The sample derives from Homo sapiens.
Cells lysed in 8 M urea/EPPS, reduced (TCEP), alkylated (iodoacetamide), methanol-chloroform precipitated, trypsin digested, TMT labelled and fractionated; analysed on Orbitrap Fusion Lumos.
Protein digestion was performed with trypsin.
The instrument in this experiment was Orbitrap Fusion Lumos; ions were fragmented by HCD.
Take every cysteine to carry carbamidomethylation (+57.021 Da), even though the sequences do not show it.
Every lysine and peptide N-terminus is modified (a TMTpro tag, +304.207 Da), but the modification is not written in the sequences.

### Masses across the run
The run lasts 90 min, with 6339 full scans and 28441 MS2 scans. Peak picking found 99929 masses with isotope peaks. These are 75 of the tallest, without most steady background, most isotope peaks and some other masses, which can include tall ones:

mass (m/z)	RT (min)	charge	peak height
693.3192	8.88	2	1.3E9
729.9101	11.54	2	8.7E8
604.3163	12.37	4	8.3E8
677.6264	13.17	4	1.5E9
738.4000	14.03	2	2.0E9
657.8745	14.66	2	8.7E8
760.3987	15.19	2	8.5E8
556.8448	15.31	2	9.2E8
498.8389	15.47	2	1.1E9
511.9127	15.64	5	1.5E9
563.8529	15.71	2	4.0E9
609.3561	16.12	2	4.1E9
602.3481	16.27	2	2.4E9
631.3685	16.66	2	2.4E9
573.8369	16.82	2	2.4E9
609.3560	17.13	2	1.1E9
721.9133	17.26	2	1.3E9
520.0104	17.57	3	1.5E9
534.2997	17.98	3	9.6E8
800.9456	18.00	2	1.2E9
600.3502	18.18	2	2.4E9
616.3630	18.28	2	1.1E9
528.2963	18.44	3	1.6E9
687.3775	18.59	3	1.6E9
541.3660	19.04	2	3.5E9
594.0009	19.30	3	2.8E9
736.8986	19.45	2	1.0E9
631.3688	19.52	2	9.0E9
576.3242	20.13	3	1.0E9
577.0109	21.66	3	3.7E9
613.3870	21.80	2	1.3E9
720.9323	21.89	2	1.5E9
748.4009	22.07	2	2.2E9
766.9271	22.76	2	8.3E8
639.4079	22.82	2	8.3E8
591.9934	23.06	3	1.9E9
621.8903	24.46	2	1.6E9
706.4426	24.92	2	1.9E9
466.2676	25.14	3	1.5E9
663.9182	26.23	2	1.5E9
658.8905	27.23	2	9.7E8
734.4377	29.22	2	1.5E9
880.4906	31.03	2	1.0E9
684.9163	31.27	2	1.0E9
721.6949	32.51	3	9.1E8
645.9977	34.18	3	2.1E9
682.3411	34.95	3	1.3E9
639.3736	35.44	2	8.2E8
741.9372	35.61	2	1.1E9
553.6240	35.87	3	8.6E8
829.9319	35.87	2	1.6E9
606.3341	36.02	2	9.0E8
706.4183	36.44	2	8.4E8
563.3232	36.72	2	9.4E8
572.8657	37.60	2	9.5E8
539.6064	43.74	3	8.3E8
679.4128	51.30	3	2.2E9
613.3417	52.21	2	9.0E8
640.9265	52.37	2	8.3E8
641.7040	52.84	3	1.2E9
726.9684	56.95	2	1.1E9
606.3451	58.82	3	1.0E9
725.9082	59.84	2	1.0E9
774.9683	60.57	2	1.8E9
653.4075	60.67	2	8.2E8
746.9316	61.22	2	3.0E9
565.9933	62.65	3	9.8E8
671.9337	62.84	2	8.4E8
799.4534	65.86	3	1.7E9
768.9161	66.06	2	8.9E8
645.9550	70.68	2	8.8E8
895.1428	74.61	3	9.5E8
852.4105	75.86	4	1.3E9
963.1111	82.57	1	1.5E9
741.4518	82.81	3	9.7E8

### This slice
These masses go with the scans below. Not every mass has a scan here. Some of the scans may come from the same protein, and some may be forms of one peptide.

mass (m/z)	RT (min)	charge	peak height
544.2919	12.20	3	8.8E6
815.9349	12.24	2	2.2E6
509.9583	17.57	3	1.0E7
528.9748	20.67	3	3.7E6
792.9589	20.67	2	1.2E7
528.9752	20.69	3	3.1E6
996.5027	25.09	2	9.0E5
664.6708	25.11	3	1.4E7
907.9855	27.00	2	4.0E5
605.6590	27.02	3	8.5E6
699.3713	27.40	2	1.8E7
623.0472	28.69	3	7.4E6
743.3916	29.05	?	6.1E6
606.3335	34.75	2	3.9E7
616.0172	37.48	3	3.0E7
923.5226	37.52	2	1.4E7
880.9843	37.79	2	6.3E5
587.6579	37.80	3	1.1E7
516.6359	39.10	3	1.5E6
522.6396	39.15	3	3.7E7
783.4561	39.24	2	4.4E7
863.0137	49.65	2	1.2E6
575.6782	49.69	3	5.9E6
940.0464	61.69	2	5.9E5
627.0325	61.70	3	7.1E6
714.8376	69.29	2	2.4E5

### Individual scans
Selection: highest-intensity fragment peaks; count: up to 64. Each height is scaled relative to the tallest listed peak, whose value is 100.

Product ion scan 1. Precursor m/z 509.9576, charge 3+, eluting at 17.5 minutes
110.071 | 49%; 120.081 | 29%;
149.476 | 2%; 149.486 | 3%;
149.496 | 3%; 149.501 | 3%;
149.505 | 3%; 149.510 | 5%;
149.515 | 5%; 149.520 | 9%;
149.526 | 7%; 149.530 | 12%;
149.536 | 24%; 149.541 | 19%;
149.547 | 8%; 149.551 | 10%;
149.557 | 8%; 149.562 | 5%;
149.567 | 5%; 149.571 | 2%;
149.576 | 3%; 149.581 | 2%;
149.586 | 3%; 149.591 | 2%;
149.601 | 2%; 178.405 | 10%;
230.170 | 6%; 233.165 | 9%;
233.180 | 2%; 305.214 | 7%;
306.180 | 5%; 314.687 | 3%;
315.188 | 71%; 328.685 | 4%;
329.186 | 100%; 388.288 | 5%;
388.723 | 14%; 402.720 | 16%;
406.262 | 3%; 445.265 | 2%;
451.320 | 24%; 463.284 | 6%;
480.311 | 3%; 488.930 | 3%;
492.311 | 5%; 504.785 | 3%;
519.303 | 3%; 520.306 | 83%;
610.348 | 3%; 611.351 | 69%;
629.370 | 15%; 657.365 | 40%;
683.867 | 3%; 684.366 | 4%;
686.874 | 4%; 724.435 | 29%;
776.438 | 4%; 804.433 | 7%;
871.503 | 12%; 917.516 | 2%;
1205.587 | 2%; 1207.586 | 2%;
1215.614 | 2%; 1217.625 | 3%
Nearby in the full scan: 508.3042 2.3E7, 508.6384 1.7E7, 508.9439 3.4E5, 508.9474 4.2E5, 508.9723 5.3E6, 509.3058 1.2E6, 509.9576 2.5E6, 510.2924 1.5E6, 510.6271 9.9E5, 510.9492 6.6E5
Candidate sequences:
- TGGHFICK (confidence 99%)
Source protein: Cap-specific mRNA (nucleoside-2'-O-)-methyltransferase 1 (CMTR1, Q8N1G2)
Ion assignments: y1 at 451.320, y2 at 611.351, y2(2+) at 306.180, y3 at 724.435, y4 at 871.503, y5(2+) at 504.785, b1 at 406.262, b2 at 463.284, b3 at 520.306, b4 at 657.365, b4(2+) at 329.186, b5 at 804.433, b5(2+) at 402.720, b6 at 917.516, a3 at 492.311, a4 at 629.370, a5 at 776.438, H immonium at 110.071, F immonium at 120.081, intact tag at 305.214

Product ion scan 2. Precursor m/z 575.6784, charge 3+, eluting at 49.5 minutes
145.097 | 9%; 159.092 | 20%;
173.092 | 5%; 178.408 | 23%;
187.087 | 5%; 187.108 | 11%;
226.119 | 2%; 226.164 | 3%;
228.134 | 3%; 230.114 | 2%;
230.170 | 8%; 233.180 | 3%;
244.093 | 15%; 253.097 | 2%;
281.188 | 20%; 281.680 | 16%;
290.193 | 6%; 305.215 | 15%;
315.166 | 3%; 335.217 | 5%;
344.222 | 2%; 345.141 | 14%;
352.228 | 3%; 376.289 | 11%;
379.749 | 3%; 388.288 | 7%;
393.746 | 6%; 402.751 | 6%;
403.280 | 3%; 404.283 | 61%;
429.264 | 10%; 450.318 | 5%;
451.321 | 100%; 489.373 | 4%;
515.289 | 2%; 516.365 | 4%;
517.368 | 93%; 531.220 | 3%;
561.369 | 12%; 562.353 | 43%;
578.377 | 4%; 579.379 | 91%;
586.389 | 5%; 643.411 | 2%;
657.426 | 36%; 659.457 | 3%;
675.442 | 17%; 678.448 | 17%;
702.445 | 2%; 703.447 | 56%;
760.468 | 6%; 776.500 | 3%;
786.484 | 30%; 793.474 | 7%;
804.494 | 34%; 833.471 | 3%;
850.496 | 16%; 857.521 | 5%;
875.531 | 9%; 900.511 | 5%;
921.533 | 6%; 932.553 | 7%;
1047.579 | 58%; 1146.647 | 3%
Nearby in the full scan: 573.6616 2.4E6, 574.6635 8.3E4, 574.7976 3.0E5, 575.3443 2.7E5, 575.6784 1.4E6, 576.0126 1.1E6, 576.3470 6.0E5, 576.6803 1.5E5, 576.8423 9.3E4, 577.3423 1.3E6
Candidate sequences:
- VIWTAGDVQK (confidence 99%)
Source protein: Geranylgeranyl transferase type-2 subunit alpha (RABGGTA, Q92696)
Ion assignments: y1 at 451.321, y1(2+) at 226.164, y2 at 579.379, y2(2+) at 290.193, y3 at 678.448, y4 at 793.474, y5 at 850.496, y6 at 921.533, b1 at 404.283, b2 at 517.368, b3 at 703.447, b4 at 804.494, b5 at 875.531, b6 at 932.553, b7 at 1047.579, b8 at 1146.647, y2-H2O at 561.369, y2-NH3 at 562.353, y2-NH3(2+) at 281.680, y5-NH3 at 833.471, b4-H2O at 786.484, b5-H2O at 857.521, a1 at 376.289, a2 at 489.373, a4 at 776.500, int(TA-CO) at 145.097, int(TA) at 173.092, int(VQ) at 228.134, int(TAG) at 230.114, int(AGD) at 244.093, int(TAGD) at 345.141, W immonium at 159.092, intact tag at 305.215

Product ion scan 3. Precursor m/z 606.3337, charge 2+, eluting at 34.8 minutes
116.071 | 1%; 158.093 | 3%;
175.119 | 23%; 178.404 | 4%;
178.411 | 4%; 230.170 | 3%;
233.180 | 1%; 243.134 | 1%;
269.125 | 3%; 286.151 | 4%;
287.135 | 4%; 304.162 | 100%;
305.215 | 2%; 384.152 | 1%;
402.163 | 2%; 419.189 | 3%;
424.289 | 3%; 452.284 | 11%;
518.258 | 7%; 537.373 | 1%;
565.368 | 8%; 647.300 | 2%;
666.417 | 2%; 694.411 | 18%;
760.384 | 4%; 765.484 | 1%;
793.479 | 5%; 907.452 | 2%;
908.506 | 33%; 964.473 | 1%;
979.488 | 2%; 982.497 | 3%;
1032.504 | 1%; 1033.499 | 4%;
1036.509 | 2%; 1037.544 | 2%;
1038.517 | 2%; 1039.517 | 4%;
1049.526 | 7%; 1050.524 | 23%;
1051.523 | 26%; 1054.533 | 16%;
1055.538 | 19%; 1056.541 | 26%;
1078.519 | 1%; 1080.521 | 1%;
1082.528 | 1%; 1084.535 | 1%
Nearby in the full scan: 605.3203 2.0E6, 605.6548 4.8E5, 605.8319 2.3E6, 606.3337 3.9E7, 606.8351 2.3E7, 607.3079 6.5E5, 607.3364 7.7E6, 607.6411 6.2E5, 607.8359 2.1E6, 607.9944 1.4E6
Candidate sequences:
- FLEVDER (confidence 99%)
Source protein: Geranylgeranyl transferase type-2 subunit alpha (RABGGTA, Q92696)
Ion assignments: y1 at 175.119, y2 at 304.162, y3 at 419.189, y4 at 518.258, y5 at 647.300, y6 at 760.384, b1 at 452.284, b2 at 565.368, b3 at 694.411, b4 at 793.479, b5 at 908.506, b6 at 1037.544, y1-NH3 at 158.093, y2-H2O at 286.151, y2-NH3 at 287.135, y3-NH3 at 402.163, a1 at 424.289, a2 at 537.373, a3 at 666.417, a4 at 765.484, int(LE) at 243.134, intact tag at 305.215

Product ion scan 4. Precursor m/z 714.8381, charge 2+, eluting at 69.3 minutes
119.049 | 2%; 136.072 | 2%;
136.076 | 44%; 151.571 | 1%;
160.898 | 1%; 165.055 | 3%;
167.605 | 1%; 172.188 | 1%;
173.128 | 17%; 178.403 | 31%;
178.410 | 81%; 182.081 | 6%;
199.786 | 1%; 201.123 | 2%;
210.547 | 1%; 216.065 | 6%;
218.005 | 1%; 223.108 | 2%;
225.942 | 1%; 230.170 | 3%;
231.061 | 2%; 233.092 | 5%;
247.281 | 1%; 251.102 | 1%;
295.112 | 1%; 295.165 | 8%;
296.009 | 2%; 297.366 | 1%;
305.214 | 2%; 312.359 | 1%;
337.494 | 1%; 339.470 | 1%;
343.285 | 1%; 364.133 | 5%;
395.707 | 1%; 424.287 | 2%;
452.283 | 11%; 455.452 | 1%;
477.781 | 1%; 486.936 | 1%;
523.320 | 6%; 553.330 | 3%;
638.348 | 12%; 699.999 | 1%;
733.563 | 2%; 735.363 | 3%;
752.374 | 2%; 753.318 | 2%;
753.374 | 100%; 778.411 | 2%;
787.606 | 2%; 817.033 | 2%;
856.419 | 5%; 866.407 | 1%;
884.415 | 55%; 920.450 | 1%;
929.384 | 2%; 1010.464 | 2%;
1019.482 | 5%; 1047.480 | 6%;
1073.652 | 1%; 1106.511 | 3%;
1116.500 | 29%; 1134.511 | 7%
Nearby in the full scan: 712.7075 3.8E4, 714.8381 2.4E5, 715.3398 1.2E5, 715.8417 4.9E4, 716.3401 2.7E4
Candidate sequences:
- FADDMYSLY (confidence 99%)
Source protein: Renin receptor (ATP6AP2, O75787)
Ion assignments: y1 at 182.081, y2 at 295.165, b1 at 452.283, b2 at 523.320, b3 at 638.348, b4 at 753.374, b5 at 884.415, b6 at 1047.480, b7 at 1134.511, b4-H2O at 735.363, b5-H2O at 866.407, b7-H2O at 1116.500, a1 at 424.287, a5 at 856.419, a6 at 1019.482, a7 at 1106.511, int(SL-CO) at 173.128, int(SL) at 201.123, int(YS-CO) at 223.108, int(DD) at 231.061, int(YS-H2O) at 233.092, int(YS) at 251.102, int(MY) at 295.112, Y immonium at 136.076, intact tag at 305.214

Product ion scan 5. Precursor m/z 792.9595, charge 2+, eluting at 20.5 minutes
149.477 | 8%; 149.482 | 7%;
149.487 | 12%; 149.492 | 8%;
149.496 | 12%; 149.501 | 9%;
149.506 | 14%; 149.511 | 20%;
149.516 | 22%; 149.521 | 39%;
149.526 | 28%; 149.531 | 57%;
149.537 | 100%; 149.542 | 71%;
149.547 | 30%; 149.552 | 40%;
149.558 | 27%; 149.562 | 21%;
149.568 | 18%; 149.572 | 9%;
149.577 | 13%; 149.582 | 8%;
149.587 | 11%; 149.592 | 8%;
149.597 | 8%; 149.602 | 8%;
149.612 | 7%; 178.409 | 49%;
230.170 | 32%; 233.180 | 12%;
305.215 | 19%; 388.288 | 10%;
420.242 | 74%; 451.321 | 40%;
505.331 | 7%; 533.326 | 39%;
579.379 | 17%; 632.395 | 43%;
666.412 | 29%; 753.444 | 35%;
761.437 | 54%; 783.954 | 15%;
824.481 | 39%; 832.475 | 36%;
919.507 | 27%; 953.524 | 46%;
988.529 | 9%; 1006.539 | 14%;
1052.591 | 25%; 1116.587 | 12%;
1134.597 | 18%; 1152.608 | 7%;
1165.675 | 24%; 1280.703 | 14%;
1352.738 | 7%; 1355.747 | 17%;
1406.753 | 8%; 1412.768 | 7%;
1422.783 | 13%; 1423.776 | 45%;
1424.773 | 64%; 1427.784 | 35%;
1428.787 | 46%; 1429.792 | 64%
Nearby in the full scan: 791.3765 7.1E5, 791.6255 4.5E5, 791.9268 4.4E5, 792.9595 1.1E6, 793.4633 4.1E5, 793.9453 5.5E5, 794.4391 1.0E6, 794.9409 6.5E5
Candidate sequences:
- DIVEASSQK (confidence 99%)
Source protein: Cap-specific mRNA (nucleoside-2'-O-)-methyltransferase 1 (CMTR1, Q8N1G2)
Ion assignments: y1 at 451.321, y2 at 579.379, y3 at 666.412, y4 at 753.444, y5 at 824.481, y6 at 953.524, y7 at 1052.591, y8 at 1165.675, b1 at 420.242, b2 at 533.326, b3 at 632.395, b4 at 761.437, b5 at 832.475, b6 at 919.507, b7 at 1006.539, b8 at 1134.597, b7-H2O at 988.529, b8-H2O at 1116.587, a2 at 505.331, precursor-H2O(2+) at 783.954, intact tag at 305.215

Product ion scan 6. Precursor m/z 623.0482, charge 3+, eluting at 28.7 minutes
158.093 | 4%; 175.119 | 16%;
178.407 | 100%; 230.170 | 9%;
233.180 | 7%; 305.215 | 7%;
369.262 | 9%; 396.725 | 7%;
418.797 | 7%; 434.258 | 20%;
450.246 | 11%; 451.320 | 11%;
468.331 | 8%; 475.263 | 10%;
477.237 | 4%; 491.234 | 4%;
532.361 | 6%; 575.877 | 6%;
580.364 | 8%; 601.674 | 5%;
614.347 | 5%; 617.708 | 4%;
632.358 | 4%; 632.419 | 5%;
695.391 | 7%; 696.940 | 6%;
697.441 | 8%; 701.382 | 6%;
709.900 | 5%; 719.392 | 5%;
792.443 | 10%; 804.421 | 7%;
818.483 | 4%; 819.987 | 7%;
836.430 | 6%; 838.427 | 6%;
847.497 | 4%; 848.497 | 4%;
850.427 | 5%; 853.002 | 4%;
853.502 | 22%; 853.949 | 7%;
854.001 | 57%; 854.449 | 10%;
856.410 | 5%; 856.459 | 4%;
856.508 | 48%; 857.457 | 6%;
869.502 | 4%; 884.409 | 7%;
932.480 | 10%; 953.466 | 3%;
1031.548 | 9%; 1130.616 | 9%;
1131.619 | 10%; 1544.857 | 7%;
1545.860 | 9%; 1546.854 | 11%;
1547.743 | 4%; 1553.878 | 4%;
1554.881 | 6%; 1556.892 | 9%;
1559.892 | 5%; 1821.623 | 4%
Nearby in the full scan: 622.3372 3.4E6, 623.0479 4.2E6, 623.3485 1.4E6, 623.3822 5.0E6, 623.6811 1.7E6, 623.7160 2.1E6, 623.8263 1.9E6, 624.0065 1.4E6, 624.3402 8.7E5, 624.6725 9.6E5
Candidate sequences:
- KVVQSLEQTAR (confidence 99%)
Source protein: Translin (TSN, Q15631)
Ion assignments: y1 at 175.119, y4 at 475.263, y7 at 804.421, y8 at 932.480, y9 at 1031.548, y10 at 1130.616, b1(2+) at 369.262, b2(2+) at 418.797, b3(2+) at 468.331, b4(2+) at 532.361, b5(2+) at 575.877, b6(2+) at 632.419, b7(2+) at 696.940, y1-NH3 at 158.093, intact tag at 305.215, b7(2+) M+1 at 697.441, y10 M+1 at 1131.619

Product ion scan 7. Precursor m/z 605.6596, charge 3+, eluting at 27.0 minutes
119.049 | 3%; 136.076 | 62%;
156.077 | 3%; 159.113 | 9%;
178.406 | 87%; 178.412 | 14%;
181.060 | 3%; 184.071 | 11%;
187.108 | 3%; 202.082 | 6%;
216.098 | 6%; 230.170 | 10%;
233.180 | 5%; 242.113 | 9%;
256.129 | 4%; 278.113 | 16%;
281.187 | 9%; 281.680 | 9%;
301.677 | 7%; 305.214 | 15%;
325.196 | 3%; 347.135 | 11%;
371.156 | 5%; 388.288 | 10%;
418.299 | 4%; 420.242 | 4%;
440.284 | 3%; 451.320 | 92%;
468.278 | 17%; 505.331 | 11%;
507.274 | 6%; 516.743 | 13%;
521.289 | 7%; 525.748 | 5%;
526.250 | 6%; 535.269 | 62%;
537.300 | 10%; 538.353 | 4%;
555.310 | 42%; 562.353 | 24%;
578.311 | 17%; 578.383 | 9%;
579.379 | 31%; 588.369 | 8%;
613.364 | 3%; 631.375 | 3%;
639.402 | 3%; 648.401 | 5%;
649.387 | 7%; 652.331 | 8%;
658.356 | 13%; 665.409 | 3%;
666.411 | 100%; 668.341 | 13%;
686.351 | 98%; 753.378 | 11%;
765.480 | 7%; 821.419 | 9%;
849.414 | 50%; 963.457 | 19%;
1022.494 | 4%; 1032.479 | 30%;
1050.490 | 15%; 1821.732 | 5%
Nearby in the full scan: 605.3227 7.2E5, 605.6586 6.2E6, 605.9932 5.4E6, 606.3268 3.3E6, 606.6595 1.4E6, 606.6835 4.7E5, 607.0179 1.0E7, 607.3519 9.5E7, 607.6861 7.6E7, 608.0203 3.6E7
Candidate sequences:
- YSMYNSVSQK (confidence 99%)
Source protein: Cap-specific mRNA (nucleoside-2'-O-)-methyltransferase 1 (CMTR1, Q8N1G2)
Ion assignments: y1 at 451.320, y2 at 579.379, y3 at 666.411, y4 at 765.480, b1 at 468.278, b2 at 555.310, b3 at 686.351, b4 at 849.414, b5 at 963.457, b6 at 1050.490, y2-NH3 at 562.353, y2-NH3(2+) at 281.680, y3-H2O at 648.401, y3-NH3 at 649.387, y3-NH3(2+) at 325.196, b2-H2O at 537.300, b3-H2O at 668.341, b6-H2O at 1032.479, a1 at 440.284, a3 at 658.356, a4 at 821.419, a6 at 1022.494, int(SV-CO) at 159.113, int(NS-H2O) at 184.071, int(SV) at 187.108, int(NS) at 202.082, int(SQ) at 216.098, int(YN) at 278.113, Y immonium at 136.076, intact tag at 305.214

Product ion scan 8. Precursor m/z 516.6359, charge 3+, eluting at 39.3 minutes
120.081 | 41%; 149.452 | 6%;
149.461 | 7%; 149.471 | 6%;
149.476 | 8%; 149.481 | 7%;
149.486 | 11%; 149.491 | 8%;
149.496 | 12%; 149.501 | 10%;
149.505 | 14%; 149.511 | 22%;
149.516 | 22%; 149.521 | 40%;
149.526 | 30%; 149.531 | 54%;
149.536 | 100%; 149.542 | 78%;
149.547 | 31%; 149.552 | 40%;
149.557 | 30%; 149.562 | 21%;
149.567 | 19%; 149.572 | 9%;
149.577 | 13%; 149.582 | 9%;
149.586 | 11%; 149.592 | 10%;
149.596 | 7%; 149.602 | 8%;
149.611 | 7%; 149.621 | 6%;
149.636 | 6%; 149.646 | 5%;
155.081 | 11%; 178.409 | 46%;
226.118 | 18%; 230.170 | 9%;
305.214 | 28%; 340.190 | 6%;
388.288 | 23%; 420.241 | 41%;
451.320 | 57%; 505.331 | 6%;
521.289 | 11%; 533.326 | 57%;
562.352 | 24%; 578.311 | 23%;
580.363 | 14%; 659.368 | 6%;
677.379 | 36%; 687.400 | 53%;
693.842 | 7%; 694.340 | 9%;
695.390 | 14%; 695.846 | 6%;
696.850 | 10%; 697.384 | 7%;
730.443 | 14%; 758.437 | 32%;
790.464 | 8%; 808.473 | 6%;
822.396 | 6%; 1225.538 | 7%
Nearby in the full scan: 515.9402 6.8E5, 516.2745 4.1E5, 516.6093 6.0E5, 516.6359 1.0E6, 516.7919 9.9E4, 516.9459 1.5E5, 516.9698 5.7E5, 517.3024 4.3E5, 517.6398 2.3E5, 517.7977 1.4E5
Candidate sequences: no reliable match

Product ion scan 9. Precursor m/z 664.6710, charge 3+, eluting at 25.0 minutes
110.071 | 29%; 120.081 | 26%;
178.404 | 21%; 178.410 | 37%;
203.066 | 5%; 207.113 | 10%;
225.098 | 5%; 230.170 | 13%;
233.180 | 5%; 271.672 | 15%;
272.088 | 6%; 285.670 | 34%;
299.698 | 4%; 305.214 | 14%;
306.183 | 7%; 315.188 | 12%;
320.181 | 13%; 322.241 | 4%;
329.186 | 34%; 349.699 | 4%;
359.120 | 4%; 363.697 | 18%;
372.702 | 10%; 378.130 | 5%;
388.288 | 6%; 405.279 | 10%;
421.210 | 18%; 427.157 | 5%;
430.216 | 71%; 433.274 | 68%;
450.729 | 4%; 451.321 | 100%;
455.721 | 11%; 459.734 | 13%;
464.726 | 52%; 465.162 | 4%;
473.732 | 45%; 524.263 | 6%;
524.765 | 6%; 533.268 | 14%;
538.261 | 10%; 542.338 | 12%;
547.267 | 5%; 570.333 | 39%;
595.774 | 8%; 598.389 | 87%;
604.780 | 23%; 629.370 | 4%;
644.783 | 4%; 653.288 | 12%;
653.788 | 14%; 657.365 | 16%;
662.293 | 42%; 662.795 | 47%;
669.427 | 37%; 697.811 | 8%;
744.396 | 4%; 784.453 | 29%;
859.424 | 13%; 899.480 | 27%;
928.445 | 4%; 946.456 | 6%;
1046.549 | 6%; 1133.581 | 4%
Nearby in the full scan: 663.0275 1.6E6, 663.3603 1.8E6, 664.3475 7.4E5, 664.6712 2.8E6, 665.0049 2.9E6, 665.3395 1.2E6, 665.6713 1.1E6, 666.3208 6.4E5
Candidate sequences:
- QHSSDSFDDAFK (confidence 99%)
Source protein: Cap-specific mRNA (nucleoside-2'-O-)-methyltransferase 1 (CMTR1, Q8N1G2)
Ion assignments: y1 at 451.321, y2 at 598.389, y2(2+) at 299.698, y3 at 669.427, y4 at 784.453, y5 at 899.480, y6 at 1046.549, y7 at 1133.581, b1 at 433.274, b2 at 570.333, b2(2+) at 285.670, b3 at 657.365, b3(2+) at 329.186, b4 at 744.396, b4(2+) at 372.702, b5 at 859.424, b5(2+) at 430.216, b6 at 946.456, b6(2+) at 473.732, b7(2+) at 547.267, b8(2+) at 604.780, b9(2+) at 662.293, b10(2+) at 697.811, b3-H2O(2+) at 320.181, b4-H2O(2+) at 363.697, b5-H2O(2+) at 421.210, b6-H2O at 928.445, b6-H2O(2+) at 464.726, b7-H2O(2+) at 538.261, b8-H2O(2+) at 595.774, b9-H2O(2+) at 653.288, a1 at 405.279, a2 at 542.338, a3 at 629.370, int(SD) at 203.066, int(HS) at 225.098, int(FDD) at 378.130, int(HSSD) at 427.157, int(DSFD) at 465.162, H immonium at 110.071, F immonium at 120.081, intact tag at 305.214, b9-H2O(2+) M+1 at 653.788, b9(2+) M+1 at 662.795

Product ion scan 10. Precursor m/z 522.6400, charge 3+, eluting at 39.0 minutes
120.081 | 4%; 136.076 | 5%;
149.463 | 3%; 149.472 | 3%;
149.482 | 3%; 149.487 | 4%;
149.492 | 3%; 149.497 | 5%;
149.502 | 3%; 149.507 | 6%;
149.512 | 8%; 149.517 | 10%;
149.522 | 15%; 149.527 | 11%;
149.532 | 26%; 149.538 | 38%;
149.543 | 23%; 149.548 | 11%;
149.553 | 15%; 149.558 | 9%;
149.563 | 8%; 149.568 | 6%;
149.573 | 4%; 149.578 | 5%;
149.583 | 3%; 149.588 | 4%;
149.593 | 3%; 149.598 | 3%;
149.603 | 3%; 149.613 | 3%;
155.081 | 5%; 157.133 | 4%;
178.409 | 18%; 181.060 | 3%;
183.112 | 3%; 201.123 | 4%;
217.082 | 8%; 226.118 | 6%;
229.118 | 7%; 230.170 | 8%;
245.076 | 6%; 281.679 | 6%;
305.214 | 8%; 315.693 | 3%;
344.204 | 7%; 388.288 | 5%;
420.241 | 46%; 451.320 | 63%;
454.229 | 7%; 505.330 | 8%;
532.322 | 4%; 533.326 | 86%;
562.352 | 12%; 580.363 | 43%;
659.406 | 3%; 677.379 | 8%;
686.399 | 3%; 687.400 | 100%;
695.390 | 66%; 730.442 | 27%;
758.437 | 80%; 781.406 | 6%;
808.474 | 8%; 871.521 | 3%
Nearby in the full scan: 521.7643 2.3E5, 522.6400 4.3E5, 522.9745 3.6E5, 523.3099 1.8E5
Candidate sequences:
- DLPGALDEK (confidence 99%)
Source protein: ADP-ribosylation factor-like protein 8A (ARL8A, Q96BM9)
Ion assignments: y1 at 451.320, y2 at 580.363, y3 at 695.390, y4 at 808.474, b1 at 420.241, b2 at 533.326, b4 at 687.400, b5 at 758.437, b6 at 871.521, y2-H2O at 562.352, y2-H2O(2+) at 281.679, y3-H2O at 677.379, a2 at 505.330, a4 at 659.406, a5 at 730.442, int(PG) at 155.081, int(LD-CO) at 201.123, int(DE-CO) at 217.082, int(PGA) at 226.118, int(LD) at 229.118, int(DE) at 245.076, int(PGALD) at 454.229, intact tag at 305.214

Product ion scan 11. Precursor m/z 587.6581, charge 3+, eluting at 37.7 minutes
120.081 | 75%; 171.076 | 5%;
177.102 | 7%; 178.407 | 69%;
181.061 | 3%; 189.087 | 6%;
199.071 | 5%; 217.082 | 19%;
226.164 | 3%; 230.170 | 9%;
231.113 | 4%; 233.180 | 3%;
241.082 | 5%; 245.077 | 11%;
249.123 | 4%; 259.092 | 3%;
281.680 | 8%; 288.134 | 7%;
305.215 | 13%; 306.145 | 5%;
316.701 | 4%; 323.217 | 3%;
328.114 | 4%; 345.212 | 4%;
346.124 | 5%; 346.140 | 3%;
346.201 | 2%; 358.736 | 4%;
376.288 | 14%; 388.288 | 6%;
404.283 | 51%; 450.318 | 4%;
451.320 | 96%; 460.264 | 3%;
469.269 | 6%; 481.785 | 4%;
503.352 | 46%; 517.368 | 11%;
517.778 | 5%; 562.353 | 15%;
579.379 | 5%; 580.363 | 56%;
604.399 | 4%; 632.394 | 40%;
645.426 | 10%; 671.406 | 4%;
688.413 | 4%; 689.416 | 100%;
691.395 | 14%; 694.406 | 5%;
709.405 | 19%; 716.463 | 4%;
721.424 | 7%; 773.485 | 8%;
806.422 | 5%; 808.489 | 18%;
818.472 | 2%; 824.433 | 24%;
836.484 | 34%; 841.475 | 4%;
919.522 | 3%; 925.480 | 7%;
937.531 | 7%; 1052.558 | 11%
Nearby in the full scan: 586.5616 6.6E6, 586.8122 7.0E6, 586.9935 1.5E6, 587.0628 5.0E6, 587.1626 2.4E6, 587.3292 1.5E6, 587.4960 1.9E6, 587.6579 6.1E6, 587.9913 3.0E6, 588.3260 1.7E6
Candidate sequences:
- VVEGFTDEEK (confidence 99%)
Source protein: Ubiquitin-protein ligase E3C (UBE3C, Q15386)
Ion assignments: y1 at 451.320, y1(2+) at 226.164, y2 at 580.363, y3 at 709.405, y4 at 824.433, y5 at 925.480, b1 at 404.283, b2 at 503.352, b3 at 632.394, b4 at 689.416, b5 at 836.484, b6 at 937.531, b7 at 1052.558, y2-H2O at 562.353, y2-H2O(2+) at 281.680, y3-H2O at 691.395, y3-H2O(2+) at 346.201, y4-H2O at 806.422, b4-H2O at 671.406, b5-H2O at 818.472, b6-H2O at 919.522, a1 at 376.288, a3 at 604.399, a5 at 808.489, int(TD-CO) at 189.087, int(TD-H2O) at 199.071, int(TD) at 217.082, int(FT-H2O) at 231.113, int(EE-H2O) at 241.082, int(DE) at 245.077, int(FT) at 249.123, int(EE) at 259.092, int(GFT-H2O) at 288.134, int(GFT) at 306.145, int(TDE-H2O) at 328.114, int(TDE) at 346.124, F immonium at 120.081, intact tag at 305.215

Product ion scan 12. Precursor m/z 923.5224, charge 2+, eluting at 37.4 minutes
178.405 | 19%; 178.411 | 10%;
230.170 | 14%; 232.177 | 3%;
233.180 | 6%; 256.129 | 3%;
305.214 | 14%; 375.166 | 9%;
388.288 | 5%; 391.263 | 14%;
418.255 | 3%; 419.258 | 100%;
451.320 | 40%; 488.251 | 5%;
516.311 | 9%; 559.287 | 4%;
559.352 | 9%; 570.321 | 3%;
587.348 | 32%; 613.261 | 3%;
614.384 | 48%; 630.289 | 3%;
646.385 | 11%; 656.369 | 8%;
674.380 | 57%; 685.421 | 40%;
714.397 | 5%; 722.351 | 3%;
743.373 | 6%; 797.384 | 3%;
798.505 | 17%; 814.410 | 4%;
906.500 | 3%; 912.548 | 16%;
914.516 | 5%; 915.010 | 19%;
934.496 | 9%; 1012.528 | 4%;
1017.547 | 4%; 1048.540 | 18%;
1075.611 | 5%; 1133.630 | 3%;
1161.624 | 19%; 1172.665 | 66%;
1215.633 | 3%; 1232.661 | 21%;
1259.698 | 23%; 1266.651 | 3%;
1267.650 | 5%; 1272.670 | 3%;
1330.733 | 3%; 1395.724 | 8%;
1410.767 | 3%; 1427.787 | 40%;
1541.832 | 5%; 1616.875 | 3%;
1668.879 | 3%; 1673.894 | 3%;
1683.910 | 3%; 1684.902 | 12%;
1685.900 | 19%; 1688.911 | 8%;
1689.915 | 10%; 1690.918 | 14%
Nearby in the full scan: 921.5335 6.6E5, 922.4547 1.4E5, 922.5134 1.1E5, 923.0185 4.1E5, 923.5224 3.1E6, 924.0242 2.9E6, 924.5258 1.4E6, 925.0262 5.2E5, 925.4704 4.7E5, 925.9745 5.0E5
Candidate sequences:
- NPASPYNLAYK (confidence 99%)
Source protein: Renin receptor (ATP6AP2, O75787)
Ion assignments: y1 at 451.320, y2 at 614.384, y3 at 685.421, y4 at 798.505, y5 at 912.548, y6 at 1075.611, y7 at 1172.665, y8 at 1259.698, y9 at 1330.733, y10 at 1427.787, y10(2+) at 714.397, b1 at 419.258, b2 at 516.311, b3 at 587.348, b4 at 674.380, b6 at 934.496, b7 at 1048.540, b8 at 1161.624, b9 at 1232.661, b10 at 1395.724, y10-NH3 at 1410.767, b3-NH3 at 570.321, b4-H2O at 656.369, b9-NH3 at 1215.633, a1 at 391.263, a3 at 559.352, a4 at 646.385, a6 at 906.500, a8 at 1133.630, precursor-H2O(2+) at 914.516, precursor-NH3(2+) at 915.010, int(PAS) at 256.129, int(PYN) at 375.166, int(PYNL) at 488.251, int(PYNLA) at 559.287, int(PASPYN) at 630.289, int(PYNLAY) at 722.351, intact tag at 305.214

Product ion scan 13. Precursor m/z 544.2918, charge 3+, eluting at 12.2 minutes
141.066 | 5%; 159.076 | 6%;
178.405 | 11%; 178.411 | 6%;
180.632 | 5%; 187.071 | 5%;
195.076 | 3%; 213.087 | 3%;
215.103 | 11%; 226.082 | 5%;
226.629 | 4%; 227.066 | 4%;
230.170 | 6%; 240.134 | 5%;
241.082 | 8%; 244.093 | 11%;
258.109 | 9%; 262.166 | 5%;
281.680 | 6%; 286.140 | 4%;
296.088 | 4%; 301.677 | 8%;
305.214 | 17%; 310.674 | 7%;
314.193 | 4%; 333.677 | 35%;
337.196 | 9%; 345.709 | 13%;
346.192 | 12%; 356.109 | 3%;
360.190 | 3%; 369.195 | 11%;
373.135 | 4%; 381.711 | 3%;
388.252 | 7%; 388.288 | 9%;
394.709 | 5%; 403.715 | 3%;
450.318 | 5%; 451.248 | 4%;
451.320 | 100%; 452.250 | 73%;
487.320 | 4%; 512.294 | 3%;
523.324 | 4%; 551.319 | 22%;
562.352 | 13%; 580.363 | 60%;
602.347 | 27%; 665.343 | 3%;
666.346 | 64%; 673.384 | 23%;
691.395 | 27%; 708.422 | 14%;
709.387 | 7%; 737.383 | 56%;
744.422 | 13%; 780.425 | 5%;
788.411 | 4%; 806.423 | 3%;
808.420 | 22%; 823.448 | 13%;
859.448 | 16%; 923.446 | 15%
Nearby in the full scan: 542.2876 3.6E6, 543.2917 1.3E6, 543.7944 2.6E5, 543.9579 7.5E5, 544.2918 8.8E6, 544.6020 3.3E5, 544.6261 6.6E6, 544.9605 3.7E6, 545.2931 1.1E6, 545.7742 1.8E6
Candidate sequences:
- M[+15.9949]VDAADQEK (confidence 99%)
Source protein: ADP-ribosylation factor-like protein 8A (ARL8A, Q96BM9)
Ion assignments: y1 at 451.320, y2 at 580.363, y3 at 708.422, y4 at 823.448, b1 at 452.250, b2 at 551.319, b3 at 666.346, b4 at 737.383, b5 at 808.420, b6 at 923.446, y2-H2O at 562.352, y2-H2O(2+) at 281.680, y3-NH3 at 691.395, y3-H2O(2+) at 345.709, y4-NH3 at 806.423, y4-NH3(2+) at 403.715, b2-CH4SO at 487.320, b3-CH4SO at 602.347, b4-CH4SO at 673.384, b5-CH4SO at 744.422, b6-CH4SO at 859.448, a2 at 523.324, a4 at 709.387, a5 at 780.425, int(DA-CO) at 159.076, int(DA) at 187.071, int(VD) at 215.103, int(DQ) at 244.093, int(QE) at 258.109, int(VDA) at 286.140, int(DQE) at 373.135, intact tag at 305.214

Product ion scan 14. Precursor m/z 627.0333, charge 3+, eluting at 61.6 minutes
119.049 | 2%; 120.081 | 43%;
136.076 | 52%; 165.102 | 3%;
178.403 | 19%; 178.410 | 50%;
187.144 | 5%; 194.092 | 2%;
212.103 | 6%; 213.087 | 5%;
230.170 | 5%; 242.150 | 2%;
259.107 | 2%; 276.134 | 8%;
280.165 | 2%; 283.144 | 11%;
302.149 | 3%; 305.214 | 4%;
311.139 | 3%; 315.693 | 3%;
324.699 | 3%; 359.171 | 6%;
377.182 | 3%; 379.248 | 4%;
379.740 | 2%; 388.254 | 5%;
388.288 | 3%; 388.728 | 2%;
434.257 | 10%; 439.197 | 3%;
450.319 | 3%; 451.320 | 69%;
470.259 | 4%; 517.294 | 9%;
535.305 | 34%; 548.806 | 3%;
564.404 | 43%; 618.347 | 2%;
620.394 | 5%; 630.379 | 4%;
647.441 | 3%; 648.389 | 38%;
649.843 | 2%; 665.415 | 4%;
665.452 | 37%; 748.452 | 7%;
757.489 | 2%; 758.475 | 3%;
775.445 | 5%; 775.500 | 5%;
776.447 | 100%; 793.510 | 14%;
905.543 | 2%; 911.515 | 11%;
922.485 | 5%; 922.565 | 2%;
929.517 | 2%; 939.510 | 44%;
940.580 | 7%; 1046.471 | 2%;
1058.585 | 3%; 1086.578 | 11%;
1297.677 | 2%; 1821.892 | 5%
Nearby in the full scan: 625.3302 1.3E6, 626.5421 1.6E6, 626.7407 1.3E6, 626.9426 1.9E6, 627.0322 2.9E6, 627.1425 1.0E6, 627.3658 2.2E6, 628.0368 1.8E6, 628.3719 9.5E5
Candidate sequences:
- ETLQYFQTLK (confidence 99%)
Source protein: Geranylgeranyl transferase type-2 subunit alpha (RABGGTA, Q92696)
Ion assignments: y1 at 451.320, y2 at 564.404, y3 at 665.452, y4 at 793.510, y5 at 940.580, b1 at 434.257, b2 at 535.305, b3 at 648.389, b4 at 776.447, b5 at 939.510, b6 at 1086.578, y3-H2O at 647.441, y4-H2O at 775.500, y4-H2O(2+) at 388.254, y5-H2O at 922.565, b2-H2O at 517.294, b3-H2O at 630.379, b5-NH3 at 922.485, b8-H2O at 1297.677, a3 at 620.394, a4 at 748.452, a5 at 911.515, a6 at 1058.585, int(LQ) at 242.150, int(FQ) at 276.134, int(YF-CO) at 283.144, int(YF) at 311.139, int(FQT-H2O) at 359.171, int(FQT) at 377.182, int(QYF) at 439.197, F immonium at 120.081, Y immonium at 136.076, intact tag at 305.214

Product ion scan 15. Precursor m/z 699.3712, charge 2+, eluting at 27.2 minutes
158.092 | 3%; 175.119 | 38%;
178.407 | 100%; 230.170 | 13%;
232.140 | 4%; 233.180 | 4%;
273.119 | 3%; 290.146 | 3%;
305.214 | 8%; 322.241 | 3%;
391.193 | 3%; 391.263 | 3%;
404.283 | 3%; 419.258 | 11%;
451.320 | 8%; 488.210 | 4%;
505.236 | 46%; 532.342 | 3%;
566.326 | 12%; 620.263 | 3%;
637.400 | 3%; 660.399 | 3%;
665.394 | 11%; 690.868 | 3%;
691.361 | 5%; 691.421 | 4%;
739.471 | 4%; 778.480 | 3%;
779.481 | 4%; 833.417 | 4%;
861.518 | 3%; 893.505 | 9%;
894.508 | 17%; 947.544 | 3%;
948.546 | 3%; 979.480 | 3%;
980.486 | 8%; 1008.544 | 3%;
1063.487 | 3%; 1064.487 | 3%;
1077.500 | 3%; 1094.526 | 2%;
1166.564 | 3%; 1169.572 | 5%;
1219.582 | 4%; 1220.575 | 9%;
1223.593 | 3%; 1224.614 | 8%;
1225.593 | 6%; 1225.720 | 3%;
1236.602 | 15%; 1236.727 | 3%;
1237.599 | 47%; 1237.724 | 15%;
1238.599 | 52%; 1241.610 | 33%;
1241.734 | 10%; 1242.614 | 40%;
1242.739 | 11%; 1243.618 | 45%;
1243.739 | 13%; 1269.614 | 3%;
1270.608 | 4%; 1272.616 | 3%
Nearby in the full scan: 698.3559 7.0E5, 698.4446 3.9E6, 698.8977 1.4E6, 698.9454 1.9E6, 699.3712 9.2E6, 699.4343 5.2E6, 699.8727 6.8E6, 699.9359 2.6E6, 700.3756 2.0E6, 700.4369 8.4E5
Candidate sequences:
- NFVLDNTDR (confidence 99%)
Source protein: Cap-specific mRNA (nucleoside-2'-O-)-methyltransferase 1 (CMTR1, Q8N1G2)
Ion assignments: y1 at 175.119, y2 at 290.146, y3 at 391.193, y4 at 505.236, y5 at 620.263, y8 at 979.480, b1 at 419.258, b2 at 566.326, b3 at 665.394, b4 at 778.480, b5 at 893.505, y1-NH3 at 158.092, y2-NH3 at 273.119, y4-NH3 at 488.210, a1 at 391.263, a3 at 637.400, intact tag at 305.214

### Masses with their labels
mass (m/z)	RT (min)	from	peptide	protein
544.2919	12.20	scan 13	M[+15.9949]VDAADQEK	ARL8A
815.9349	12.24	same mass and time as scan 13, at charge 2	M[+15.9949]VDAADQEK	ARL8A
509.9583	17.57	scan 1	TGGHFICK	CMTR1
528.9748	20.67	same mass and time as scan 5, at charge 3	DIVEASSQK	CMTR1
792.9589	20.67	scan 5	DIVEASSQK	CMTR1
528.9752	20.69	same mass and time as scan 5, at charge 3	DIVEASSQK	CMTR1
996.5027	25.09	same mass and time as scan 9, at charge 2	QHSSDSFDDAFK	CMTR1
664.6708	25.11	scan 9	QHSSDSFDDAFK	CMTR1
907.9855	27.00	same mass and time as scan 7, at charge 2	YSMYNSVSQK	CMTR1
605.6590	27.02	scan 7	YSMYNSVSQK	CMTR1
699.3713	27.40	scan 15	NFVLDNTDR	CMTR1
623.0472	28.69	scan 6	KVVQSLEQTAR	TSN
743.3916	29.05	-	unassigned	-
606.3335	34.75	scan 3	FLEVDER	RABGGTA
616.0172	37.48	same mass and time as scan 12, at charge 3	NPASPYNLAYK	ATP6AP2
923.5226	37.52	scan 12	NPASPYNLAYK	ATP6AP2
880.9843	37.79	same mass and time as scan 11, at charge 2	VVEGFTDEEK	UBE3C
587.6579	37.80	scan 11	VVEGFTDEEK	UBE3C
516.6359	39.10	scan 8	unassigned	-
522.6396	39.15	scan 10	DLPGALDEK	ARL8A
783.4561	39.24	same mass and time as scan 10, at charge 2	DLPGALDEK	ARL8A
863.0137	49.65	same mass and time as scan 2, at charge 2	VIWTAGDVQK	RABGGTA
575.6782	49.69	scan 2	VIWTAGDVQK	RABGGTA
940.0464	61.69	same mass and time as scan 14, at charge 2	ETLQYFQTLK	RABGGTA
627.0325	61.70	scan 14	ETLQYFQTLK	RABGGTA
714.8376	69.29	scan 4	FADDMYSLY	ATP6AP2

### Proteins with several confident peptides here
- Scans 1, 5, 7, 9 and 15: 5 peptides of Cap-specific mRNA (nucleoside-2'-O-)-methyltransferase 1 (CMTR1, Q8N1G2). These scans cover residues 61-72, 84-93, 115-123, 347-355 and 397-404 of its 835 residues.
- Scans 2, 3 and 14: 3 peptides of Geranylgeranyl transferase type-2 subunit alpha (RABGGTA, Q92696). These scans cover residues 135-141, 320-329 and 403-412 of its 567 residues.
- Scans 4 and 12: 2 peptides of Renin receptor (ATP6AP2, O75787). These scans cover residues 247-255 and 288-298 of its 350 residues.
- Scans 10 and 13: 2 peptides of ADP-ribosylation factor-like protein 8A (ARL8A, Q96BM9). These scans cover residues 95-103 and 133-141 of its 186 residues.